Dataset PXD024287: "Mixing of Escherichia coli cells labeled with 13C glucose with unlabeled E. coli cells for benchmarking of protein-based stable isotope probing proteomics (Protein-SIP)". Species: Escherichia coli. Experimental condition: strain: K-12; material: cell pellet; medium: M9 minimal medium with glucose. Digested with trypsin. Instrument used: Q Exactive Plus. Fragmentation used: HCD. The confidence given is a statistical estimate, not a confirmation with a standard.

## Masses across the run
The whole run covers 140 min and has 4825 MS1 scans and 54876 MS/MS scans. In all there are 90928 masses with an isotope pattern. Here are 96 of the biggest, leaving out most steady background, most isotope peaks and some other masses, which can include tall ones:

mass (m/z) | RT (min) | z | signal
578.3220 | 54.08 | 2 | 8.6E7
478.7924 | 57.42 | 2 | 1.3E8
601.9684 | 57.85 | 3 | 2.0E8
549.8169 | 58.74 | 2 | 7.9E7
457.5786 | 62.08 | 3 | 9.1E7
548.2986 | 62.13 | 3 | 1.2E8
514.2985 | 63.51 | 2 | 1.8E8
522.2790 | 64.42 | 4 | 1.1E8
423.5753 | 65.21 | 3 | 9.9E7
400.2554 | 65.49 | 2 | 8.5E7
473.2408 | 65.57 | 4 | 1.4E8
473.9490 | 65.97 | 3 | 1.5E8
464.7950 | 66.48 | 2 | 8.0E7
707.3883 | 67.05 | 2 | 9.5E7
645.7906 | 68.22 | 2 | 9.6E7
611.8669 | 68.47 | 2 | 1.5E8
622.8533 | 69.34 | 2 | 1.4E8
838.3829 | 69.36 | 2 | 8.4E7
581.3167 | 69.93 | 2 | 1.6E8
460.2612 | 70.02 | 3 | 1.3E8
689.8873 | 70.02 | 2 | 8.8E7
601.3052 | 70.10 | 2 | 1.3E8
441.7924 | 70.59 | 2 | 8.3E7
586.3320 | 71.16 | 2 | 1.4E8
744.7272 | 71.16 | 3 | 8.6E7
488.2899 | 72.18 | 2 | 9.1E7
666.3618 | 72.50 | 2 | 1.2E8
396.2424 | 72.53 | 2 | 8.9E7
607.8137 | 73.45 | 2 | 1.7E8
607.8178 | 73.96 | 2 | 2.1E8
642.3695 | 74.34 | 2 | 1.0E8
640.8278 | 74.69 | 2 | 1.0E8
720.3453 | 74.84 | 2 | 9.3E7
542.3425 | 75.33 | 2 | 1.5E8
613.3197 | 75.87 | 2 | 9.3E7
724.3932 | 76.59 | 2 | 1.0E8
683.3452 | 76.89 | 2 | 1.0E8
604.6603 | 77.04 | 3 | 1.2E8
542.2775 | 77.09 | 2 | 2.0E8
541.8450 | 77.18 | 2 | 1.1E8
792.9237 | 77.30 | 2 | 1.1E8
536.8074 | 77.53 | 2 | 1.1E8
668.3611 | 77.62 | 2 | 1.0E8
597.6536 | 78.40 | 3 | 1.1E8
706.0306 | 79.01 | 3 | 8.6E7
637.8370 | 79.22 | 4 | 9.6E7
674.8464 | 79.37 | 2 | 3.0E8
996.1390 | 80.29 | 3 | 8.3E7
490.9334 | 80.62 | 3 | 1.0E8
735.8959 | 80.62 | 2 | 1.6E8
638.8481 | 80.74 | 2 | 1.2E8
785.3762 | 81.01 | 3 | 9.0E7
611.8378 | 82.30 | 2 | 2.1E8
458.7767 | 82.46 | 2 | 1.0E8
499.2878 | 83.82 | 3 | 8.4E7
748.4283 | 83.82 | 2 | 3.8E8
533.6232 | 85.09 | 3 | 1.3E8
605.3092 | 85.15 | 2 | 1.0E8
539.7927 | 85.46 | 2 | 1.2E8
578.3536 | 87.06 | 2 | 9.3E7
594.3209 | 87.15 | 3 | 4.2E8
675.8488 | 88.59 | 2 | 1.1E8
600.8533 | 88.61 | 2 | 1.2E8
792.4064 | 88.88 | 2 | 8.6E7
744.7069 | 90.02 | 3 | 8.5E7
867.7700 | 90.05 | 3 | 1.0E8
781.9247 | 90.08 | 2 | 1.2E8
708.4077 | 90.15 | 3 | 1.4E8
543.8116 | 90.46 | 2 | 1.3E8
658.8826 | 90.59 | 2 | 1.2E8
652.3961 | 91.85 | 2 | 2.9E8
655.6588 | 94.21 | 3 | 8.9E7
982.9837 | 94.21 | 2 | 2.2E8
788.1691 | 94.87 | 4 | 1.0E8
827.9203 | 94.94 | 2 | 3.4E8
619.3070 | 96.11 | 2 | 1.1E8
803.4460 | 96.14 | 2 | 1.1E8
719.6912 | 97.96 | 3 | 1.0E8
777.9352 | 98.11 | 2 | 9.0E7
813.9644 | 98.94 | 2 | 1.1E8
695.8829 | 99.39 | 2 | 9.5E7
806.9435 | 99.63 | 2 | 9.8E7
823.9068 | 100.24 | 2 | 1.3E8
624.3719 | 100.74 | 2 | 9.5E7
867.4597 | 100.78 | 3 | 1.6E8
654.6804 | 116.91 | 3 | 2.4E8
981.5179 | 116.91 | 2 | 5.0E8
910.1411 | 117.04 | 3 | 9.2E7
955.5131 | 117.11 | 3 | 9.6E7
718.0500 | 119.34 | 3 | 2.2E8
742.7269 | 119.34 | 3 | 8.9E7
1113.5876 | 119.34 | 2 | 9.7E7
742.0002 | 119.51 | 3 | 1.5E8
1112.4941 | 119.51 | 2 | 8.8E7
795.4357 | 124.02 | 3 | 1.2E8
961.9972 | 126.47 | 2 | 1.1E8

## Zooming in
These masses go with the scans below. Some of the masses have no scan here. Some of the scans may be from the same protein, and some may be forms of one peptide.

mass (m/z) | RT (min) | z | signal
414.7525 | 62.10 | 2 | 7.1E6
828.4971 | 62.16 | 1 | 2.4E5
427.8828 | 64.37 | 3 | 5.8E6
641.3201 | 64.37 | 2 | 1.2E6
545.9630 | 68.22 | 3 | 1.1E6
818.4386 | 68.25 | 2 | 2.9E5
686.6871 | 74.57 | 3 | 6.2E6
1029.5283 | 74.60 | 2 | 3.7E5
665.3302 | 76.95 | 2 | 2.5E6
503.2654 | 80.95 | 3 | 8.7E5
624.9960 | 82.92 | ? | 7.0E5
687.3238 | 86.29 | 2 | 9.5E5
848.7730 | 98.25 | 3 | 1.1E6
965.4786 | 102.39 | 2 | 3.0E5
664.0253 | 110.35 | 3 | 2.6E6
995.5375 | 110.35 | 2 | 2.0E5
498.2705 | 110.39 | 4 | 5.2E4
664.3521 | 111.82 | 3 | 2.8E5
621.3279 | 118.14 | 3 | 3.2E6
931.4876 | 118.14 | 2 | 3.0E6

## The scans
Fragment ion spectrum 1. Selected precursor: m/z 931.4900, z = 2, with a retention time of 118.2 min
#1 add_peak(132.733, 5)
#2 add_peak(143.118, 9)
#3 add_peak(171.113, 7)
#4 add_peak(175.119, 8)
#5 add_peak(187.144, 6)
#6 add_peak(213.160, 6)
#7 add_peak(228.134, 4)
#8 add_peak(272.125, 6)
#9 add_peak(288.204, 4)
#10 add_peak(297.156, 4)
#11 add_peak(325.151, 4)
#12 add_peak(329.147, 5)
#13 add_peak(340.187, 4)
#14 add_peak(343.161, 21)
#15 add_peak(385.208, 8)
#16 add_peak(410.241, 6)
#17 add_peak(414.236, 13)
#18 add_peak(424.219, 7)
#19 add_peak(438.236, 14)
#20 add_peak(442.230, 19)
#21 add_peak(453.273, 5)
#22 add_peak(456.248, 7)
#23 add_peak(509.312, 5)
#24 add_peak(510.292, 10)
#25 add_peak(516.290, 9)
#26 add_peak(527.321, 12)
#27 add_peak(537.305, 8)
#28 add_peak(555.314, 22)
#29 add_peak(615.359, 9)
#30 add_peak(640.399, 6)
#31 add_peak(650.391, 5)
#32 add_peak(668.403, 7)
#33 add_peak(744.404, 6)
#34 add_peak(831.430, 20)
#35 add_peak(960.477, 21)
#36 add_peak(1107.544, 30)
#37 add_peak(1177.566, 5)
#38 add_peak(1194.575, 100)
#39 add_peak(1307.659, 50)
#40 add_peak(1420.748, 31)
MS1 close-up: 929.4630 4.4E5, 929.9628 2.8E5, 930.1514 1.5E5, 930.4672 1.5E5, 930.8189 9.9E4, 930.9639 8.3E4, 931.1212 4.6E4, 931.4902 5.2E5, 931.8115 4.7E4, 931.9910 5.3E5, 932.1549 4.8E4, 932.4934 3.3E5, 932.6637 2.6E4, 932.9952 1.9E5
Fragment matches:
y1	175.119
y2	288.204
y4	516.290
y5	615.359
y6	744.404
y7	831.430
y8	960.477
y9	1107.544
y10	1194.575
y11	1307.659
y12	1420.748
b2	171.113
b3	228.134
b4	343.161
b5	442.230
b6	555.314
b7	668.403
b4-H2O	325.151
b5-H2O	424.219
b6-H2O	537.305
b7-H2O	650.391
a2	143.118
a5	414.236
a6	527.321
a7	640.399
int(VL)	213.160
int(GDV)	272.125
int(LGDV)	385.208
Sequences that fit: {"GLGDVLISFESEVNNIR": 0.99}

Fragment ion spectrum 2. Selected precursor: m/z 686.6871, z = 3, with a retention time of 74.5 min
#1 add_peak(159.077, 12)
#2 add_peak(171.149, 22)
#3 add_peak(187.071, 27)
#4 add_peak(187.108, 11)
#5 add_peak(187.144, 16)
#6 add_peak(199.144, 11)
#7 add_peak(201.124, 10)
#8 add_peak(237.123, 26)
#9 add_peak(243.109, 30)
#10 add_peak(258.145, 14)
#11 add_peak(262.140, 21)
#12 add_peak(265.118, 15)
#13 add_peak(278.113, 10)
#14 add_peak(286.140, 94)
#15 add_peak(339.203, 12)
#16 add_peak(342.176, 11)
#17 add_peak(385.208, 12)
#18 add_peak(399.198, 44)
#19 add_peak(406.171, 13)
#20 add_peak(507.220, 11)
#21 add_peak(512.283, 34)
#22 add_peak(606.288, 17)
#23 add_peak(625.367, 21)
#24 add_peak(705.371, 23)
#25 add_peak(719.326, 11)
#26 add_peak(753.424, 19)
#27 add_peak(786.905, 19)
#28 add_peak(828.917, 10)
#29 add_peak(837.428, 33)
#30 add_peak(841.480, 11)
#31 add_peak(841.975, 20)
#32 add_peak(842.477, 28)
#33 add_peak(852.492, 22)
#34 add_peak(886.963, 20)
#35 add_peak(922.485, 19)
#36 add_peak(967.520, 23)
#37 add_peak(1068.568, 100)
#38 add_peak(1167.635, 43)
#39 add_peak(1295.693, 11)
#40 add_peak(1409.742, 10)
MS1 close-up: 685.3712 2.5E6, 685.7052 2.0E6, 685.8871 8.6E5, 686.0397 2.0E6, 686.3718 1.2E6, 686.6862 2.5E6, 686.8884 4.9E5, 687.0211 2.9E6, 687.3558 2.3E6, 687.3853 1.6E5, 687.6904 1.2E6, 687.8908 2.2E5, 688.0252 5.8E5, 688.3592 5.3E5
Fragment matches:
y2	262.140
y3	399.198
y4	512.283
y5	625.367
y6	753.424
y7	852.492
y8	967.520
y9	1068.568
y10	1167.635
y11	1295.693
y12	1409.742
y12++	705.371
y13++	786.905
y14++	837.428
y15++	886.963
b2	187.071
b3	286.140
b4	385.208
y14-NH3++	828.917
a2	159.077
a3	258.145
int(VV-CO)	171.149
int(VV)	199.144
int(VT)	201.124
int(TY-CO)	237.123
int(NQ)	243.109
int(TY)	265.118
int(YN)	278.113
int(NQV)	342.176
int(YNQ)	406.171
int(TYNQ)	507.220
Sequences that fit: {"ADVVTYNQVTDVQILHDK": 0.99}

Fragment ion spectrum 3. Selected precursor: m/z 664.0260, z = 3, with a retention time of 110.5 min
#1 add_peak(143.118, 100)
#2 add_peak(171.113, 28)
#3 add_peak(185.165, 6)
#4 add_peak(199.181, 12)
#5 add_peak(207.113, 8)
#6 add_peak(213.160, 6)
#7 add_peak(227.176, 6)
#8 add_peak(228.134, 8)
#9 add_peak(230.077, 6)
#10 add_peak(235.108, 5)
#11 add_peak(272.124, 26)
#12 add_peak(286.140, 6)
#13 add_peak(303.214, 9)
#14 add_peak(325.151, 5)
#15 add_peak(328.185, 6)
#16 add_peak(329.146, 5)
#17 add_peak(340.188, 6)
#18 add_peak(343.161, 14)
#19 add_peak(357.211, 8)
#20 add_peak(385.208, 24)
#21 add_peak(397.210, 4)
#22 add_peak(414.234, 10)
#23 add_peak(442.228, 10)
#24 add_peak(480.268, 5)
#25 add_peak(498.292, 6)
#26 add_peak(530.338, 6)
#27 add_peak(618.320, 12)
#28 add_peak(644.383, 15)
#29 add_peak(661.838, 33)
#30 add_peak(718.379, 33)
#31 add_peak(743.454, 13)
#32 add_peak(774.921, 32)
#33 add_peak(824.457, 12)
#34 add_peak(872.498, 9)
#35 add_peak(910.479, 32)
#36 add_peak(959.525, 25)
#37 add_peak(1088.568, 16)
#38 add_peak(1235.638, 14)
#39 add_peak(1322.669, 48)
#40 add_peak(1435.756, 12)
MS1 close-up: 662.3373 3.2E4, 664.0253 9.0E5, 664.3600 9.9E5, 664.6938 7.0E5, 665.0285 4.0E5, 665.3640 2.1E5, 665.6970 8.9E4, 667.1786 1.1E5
Compared with scan 1, the neutral mass is about 128.09 Da heavier. The peaks in common include scan 1's b2, b3, b4 and b5. Shifted by that mass: scan 1's y1 to 303.214 (y2 here), y4 to 644.383 (y5 here), y5 to 743.454 (y6 here), y6 to 872.498 (y7 here), y7 to 959.525 (y8 here).
Fragment matches:
y2	303.214
y4	530.338
y5	644.383
y6	743.454
y7	872.498
y8	959.525
y8++	480.268
y9	1088.568
y10	1235.638
y10++	618.320
y11	1322.669
y11++	661.838
y12	1435.756
y12++	718.379
y13++	774.921
y14++	824.457
y16++	910.479
b2	171.113
b3	228.134
b4	343.161
b5	442.228
b4-H2O	325.151
a2	143.118
a5	414.234
int(VL-CO)	185.165
int(LI-CO)	199.181
int(SF-CO)	207.113
int(VL)	213.160
int(LI)	227.176
int(SF)	235.108
int(GDV)	272.124
int(LGD)	286.140
int(DVL)	328.185
int(LGDV)	385.208
Sequences that fit: {"GLGDVLISFESEVNNIRK": 0.99}

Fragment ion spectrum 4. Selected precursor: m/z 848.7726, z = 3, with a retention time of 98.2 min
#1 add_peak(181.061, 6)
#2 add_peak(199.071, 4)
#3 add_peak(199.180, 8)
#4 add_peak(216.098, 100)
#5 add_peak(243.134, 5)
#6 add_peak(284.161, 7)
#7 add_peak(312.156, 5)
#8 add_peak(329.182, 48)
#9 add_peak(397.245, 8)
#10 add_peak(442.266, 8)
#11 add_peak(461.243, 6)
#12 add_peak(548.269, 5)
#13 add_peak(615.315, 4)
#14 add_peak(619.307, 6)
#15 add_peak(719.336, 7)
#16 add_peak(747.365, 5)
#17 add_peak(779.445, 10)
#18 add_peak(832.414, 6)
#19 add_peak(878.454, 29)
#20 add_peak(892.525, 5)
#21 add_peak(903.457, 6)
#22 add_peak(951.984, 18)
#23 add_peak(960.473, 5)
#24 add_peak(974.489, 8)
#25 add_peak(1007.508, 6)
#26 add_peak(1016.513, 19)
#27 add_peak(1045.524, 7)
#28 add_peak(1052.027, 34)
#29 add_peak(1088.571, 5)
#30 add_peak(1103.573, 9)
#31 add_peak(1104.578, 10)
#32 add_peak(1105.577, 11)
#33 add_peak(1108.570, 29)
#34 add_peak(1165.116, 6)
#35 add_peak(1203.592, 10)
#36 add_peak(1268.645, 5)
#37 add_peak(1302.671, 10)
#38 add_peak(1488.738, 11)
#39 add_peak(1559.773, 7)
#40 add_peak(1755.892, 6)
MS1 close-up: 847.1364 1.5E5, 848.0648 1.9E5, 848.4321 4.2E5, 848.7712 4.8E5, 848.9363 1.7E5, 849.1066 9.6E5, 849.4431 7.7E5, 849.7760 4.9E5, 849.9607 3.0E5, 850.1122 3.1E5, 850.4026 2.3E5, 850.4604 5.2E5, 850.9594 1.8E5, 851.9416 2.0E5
Fragment matches:
y5	548.269
y6	619.307
y7	747.365
y9	960.473
y10	1088.571
y11	1203.592
y12	1302.671
y13	1488.738
y14	1559.773
y16	1755.892
y16++	878.454
y17++	951.984
y18++	1016.513
y19++	1052.027
y20++	1108.570
y21++	1165.116
b2	216.098
b3	329.182
b4	442.266
y18-H2O++	1007.508
b2-NH3	199.071
b3-NH3	312.156
int(LAEF)	461.243
Sequences that fit: {"TNILAEFPVAWVDKNVQANGTEK": 0.99}

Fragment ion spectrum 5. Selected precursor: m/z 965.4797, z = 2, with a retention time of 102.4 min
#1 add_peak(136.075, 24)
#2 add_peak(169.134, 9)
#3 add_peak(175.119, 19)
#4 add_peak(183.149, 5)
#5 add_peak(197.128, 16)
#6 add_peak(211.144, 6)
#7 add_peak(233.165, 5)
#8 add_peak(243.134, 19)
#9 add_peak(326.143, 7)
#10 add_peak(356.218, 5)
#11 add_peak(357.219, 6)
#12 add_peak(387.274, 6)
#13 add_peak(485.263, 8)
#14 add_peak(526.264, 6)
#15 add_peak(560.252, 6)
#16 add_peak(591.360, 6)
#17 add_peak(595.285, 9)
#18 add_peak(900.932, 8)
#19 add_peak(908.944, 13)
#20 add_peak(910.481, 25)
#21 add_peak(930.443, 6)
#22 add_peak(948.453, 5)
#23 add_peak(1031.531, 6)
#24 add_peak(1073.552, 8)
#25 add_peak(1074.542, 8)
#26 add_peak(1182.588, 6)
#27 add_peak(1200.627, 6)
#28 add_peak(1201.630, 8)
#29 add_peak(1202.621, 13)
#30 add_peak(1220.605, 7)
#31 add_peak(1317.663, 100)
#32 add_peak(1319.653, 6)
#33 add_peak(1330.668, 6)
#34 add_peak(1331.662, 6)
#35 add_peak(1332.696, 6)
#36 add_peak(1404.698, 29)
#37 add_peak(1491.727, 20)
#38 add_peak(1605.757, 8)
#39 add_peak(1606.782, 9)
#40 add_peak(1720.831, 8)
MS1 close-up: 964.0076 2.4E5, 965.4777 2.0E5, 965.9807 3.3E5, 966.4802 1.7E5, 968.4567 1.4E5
Fragment matches:
y1	175.119
y3	387.274
y5	591.360
y8	910.481
y9	1073.552
y10	1220.605
y11	1317.663
y12	1404.698
y13	1491.727
y14	1605.757
y16++	908.944
b2	211.144
b5	526.264
b6-H2O	595.285
a2	183.149
int(PNN)	326.143
imm(Y)	136.075
Sequences that fit: {"LPNNSSPFYSTMGFLVR": 0.99}

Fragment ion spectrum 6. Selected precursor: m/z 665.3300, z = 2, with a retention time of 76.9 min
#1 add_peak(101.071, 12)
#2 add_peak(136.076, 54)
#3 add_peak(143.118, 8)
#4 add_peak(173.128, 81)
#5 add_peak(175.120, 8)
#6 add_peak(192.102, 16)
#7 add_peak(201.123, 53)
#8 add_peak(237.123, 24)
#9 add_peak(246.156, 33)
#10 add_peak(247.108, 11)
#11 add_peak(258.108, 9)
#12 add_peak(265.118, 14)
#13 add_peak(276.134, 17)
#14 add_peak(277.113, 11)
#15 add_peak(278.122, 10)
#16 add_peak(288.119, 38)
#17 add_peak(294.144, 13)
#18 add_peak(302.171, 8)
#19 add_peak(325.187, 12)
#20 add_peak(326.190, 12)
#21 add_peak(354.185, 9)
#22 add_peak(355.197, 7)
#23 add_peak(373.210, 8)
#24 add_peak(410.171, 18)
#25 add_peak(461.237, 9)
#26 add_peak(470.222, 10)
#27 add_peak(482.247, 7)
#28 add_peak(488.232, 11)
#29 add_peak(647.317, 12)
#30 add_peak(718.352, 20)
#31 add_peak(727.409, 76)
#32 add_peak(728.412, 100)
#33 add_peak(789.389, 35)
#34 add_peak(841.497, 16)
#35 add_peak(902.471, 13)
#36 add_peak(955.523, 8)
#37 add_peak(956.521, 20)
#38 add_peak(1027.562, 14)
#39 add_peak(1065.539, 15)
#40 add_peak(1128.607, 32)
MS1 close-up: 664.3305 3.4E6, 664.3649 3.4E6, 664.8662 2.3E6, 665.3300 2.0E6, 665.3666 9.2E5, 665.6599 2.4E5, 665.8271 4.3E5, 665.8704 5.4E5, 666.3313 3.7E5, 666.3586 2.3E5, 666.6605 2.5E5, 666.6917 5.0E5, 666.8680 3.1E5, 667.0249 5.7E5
Fragment matches:
y5	461.237
y6	647.317
y7	718.352
y8	789.389
y9	902.471
y10	1065.539
b2	265.118
b2-H2O	247.108
b3-H2O	410.171
a2	237.123
int(AAD)	258.108
imm(Y)	136.076
Sequences that fit: {"YTYLAAWGAADK": 0.99}
Likely interfering peptide: TVTADIPIVGDAR, charge 2, m/z 664.36; its peaks: y1 175.120, b2 201.123, y2 246.156, b3 302.171, b4 373.210, b5 488.232, y7 727.409, y9 955.523

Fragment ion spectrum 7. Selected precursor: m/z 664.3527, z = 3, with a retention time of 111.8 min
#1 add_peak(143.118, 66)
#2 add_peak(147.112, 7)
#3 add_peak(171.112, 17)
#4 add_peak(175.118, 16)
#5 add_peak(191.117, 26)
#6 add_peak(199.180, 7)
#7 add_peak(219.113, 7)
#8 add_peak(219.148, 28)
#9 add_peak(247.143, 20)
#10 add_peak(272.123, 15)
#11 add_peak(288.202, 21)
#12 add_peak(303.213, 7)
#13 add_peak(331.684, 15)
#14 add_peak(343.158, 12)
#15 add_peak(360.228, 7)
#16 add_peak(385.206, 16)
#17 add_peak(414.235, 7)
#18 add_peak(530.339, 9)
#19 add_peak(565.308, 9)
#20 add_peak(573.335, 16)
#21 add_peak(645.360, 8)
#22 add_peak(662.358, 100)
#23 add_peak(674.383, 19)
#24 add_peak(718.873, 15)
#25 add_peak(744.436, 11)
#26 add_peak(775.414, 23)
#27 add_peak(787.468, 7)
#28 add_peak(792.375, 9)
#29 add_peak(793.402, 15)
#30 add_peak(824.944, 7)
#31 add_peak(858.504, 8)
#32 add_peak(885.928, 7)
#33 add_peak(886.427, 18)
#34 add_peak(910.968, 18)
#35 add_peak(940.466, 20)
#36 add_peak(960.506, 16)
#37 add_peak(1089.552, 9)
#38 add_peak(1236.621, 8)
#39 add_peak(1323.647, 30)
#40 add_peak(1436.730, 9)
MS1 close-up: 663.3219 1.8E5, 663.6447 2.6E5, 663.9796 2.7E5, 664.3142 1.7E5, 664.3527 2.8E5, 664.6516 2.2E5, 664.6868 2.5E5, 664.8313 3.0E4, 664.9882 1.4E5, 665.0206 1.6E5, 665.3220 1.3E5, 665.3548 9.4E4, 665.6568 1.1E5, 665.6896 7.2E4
Relative to scan 3, this peptide measures about 0.98 Da heavier. The peaks in common include scan 3's b2, b4, y2 and y4. Shifted by that mass: that scan's y5 to 645.360, y6 to 744.436, y8 to 960.506, y9 to 1089.552, y10 to 1236.621.
Fragment matches:
y1	147.112
y2	303.213
y4	530.339
y5	645.360
y6	744.436
y8	960.506
y9	1089.552
y10	1236.621
y11	1323.647
y12	1436.730
y12++	718.873
y13++	775.414
y14++	824.944
y16++	910.968
b2	171.112
b4	343.158
a2	143.118
int(GDV)	272.123
int(LGDV)	385.206
Sequences that fit: {"GLGDVLISFESEVN(deam)NIRK": 0.95}

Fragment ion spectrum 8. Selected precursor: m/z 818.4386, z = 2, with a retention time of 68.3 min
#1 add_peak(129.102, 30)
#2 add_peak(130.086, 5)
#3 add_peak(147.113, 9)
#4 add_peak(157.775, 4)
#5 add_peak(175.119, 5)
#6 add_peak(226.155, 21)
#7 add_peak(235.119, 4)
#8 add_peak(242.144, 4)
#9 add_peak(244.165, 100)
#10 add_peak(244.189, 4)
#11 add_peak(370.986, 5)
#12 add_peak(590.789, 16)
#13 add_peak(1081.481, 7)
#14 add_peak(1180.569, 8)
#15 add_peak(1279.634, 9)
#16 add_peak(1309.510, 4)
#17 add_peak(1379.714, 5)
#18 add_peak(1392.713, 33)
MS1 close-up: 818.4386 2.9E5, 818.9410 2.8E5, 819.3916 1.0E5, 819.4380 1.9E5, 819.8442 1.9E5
Fragment matches:
y1	147.113
y2	244.165
y12	1379.714
b9	1081.481
b10	1180.569
b10++	590.789
b11	1279.634
b12	1392.713
y1-H2O	129.102
y1-NH3	130.086
y2-H2O	226.155
Sequences that fit: {"KQYEAQGFEVVIPK": 0.90}

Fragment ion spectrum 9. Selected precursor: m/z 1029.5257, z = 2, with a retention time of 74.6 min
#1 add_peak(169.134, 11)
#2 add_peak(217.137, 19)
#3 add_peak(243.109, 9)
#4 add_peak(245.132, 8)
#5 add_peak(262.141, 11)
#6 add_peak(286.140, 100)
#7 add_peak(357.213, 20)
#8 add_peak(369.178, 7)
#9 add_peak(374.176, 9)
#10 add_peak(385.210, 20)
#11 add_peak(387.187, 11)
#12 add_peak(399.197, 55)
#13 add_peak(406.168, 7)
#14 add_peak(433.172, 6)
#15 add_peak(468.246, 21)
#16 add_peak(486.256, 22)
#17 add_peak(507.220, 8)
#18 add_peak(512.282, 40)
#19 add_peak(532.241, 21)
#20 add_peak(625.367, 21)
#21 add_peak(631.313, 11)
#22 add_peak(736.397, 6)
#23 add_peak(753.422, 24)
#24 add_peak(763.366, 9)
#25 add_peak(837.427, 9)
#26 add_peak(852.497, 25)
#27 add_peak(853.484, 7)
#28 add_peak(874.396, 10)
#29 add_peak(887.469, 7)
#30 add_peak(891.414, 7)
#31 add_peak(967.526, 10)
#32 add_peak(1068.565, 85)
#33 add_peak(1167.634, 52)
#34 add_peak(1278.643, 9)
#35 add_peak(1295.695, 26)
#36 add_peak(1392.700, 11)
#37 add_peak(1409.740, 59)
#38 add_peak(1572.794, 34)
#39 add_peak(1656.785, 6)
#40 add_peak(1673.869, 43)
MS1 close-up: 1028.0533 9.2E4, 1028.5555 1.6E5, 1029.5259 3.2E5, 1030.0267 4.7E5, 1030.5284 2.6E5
The same neutral mass as scan 2, in a different charge state and at about the same time. The peaks in common include that scan's y6, y7, y8, y9, y10, y11, y12 and y14++.
Fragment matches:
y2	262.141
y3	399.197
y4	512.282
y5	625.367
y6	753.422
y7	852.497
y8	967.526
y9	1068.565
y10	1167.634
y11	1295.695
y12	1409.740
y13	1572.794
y14	1673.869
y14++	837.427
b3	286.140
b4	385.210
b5	486.256
b7	763.366
b8	891.414
y6-NH3	736.397
y11-NH3	1278.643
y12-NH3	1392.700
b5-H2O	468.246
b6-H2O	631.313
b8-NH3	874.396
a4	357.213
int(NQ)	243.109
int(TYNQ)	507.220
Sequences that fit: {"ADVVTYNQVTDVQILHDK": 0.99}

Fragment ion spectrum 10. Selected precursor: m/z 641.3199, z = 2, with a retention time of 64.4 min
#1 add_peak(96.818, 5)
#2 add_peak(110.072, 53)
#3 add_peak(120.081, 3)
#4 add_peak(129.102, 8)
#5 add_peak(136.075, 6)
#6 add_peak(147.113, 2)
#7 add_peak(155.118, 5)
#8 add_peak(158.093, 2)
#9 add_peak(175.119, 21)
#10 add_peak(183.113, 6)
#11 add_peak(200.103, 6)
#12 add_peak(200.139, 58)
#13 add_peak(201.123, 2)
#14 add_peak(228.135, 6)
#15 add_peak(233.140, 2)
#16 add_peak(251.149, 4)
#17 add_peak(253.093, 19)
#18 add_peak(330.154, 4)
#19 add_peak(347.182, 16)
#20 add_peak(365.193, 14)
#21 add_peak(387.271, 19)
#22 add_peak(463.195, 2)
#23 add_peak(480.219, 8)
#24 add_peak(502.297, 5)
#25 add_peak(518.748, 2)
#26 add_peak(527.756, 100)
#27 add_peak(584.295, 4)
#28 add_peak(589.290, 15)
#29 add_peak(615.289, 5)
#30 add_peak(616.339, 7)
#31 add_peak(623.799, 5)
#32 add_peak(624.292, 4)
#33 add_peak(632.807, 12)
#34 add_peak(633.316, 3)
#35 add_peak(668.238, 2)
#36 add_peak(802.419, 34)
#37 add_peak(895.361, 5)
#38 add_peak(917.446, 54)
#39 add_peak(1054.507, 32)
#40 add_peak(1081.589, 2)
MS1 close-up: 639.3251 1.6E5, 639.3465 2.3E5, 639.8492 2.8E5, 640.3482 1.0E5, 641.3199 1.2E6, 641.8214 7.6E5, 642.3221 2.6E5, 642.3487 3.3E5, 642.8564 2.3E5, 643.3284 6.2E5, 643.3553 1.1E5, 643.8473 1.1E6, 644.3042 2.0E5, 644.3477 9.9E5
Fragment matches:
y1	175.119
y3	387.271
y4	502.297
y5	616.339
y6	802.419
y7	917.446
y8	1054.507
y8++	527.756
y9++	584.295
b2	228.135
b3	365.193
b4	480.219
b7	895.361
y1-NH3	158.093
y8-H2O++	518.748
b3-H2O	347.182
b4-NH3	463.195
a2	200.139
precursor-NH3++	632.807
int(IH)	251.149
int(HD)	253.093
imm(H)	110.072
Sequences that fit: {"NIHDWNDLVR": 0.99}

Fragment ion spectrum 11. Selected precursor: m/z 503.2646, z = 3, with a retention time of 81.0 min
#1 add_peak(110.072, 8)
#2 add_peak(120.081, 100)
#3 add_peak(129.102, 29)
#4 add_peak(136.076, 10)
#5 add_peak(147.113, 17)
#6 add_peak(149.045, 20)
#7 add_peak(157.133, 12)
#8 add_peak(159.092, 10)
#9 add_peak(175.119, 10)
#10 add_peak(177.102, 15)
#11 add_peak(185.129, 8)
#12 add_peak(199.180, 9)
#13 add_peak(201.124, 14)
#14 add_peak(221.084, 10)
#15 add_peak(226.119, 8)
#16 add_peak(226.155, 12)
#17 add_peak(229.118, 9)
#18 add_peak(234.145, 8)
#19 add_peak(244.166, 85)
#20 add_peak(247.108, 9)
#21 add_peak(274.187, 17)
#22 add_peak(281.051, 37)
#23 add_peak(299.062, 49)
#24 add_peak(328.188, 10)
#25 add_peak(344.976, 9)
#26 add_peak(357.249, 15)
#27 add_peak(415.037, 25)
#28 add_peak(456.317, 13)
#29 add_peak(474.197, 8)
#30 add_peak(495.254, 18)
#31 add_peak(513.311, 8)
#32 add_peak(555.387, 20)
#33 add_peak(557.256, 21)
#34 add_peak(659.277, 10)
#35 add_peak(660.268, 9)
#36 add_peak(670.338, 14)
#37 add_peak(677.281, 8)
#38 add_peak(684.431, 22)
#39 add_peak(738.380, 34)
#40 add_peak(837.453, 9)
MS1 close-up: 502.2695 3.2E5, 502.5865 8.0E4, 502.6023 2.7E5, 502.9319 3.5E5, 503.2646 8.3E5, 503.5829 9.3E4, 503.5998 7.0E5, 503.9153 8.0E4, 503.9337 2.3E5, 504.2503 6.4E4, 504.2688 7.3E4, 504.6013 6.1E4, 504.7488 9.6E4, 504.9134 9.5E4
Fragment matches:
y1	147.113
y2	244.166
y3	357.249
y4	456.317
y5	555.387
y6	684.431
b6	677.281
y1-H2O	129.102
y2-H2O	226.155
b4-H2O	474.197
b6-H2O	659.277
b6-NH3	660.268
int(EV-CO)	201.124
int(EV)	229.118
int(EVV)	328.188
imm(F)	120.081
imm(Y)	136.076
Sequences that fit: {"QYEAQGFEVVIPK": 0.99}

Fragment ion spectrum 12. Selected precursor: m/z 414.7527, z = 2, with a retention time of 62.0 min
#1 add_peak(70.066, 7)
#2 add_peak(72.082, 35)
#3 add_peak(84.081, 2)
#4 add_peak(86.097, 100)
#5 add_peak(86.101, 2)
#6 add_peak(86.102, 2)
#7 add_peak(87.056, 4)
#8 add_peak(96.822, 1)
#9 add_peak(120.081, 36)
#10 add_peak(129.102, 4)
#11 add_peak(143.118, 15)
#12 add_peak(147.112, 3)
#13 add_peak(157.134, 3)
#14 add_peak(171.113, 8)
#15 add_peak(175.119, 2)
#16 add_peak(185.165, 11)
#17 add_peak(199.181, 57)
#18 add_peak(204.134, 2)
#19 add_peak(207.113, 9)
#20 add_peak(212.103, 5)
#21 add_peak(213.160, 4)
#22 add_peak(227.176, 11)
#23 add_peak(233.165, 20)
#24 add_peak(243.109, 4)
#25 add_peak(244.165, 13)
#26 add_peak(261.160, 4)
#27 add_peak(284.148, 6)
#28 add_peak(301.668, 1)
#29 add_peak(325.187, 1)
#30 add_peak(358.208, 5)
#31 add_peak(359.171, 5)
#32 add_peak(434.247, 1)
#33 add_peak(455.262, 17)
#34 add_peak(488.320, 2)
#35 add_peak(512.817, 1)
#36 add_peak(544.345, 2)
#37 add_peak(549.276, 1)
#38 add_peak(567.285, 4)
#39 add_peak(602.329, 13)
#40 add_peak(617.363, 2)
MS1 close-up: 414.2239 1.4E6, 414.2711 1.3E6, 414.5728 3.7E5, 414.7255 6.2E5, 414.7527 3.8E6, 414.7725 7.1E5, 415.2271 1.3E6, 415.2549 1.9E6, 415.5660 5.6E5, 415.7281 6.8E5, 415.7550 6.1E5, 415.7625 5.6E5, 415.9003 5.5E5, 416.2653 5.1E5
Fragment matches:
y1	147.112
y2	244.165
y3	358.208
y4	455.262
y5	602.329
y5++	301.668
b2	227.176
y1-H2O	129.102
a2	199.181
int(PN)	212.103
int(IF-CO)	233.165
int(IF)	261.160
int(FPN)	359.171
imm(P)	70.066
imm(K-NH3)	84.081
imm(L/I)	86.097
imm(N)	87.056
imm(F)	120.081
Sequences that fit: {"LIFPNPK": 0.99}

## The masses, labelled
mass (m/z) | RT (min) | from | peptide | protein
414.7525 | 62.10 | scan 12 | LIFPNPK | cysP
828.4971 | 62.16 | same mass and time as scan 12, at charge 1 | LIFPNPK | cysP
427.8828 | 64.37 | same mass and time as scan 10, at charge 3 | NIHDWNDLVR | cysP
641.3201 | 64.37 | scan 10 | NIHDWNDLVR | cysP
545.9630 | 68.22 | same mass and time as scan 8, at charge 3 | KQYEAQGFEVVIPK | cysP
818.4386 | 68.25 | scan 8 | KQYEAQGFEVVIPK | cysP
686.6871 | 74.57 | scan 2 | ADVVTYNQVTDVQILHDK | cysP
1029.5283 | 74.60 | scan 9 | ADVVTYNQVTDVQILHDK | cysP
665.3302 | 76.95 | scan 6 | YTYLAAWGAADK | cysP
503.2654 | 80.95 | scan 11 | QYEAQGFEVVIPK | cysP
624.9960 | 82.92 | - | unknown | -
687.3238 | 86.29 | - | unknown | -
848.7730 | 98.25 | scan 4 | TNILAEFPVAWVDKNVQANGTEK | cysP
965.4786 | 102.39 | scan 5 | LPNNSSPFYSTMGFLVR | cysP
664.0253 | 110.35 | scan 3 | GLGDVLISFESEVNNIRK | cysP
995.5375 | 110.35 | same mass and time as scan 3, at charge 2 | GLGDVLISFESEVNNIRK | cysP
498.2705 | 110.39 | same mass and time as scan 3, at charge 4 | GLGDVLISFESEVNNIRK | cysP
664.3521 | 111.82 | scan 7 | GLGDVLISFESEVN(deam)NIRK | cysP
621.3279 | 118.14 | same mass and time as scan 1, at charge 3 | GLGDVLISFESEVNNIR | cysP
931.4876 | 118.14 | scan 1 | GLGDVLISFESEVNNIR | cysP

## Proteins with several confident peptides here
- Scans 1, 2, 3, 4, 5, 6, 7, 8, 9, 10, 11 and 12: 10 peptides of Thiosulfate-binding protein (cysP, P16700). These scans cover residues 82-99, 111-127, 133-142, 147-153, 160-171 and 209-262 of its 338 residues.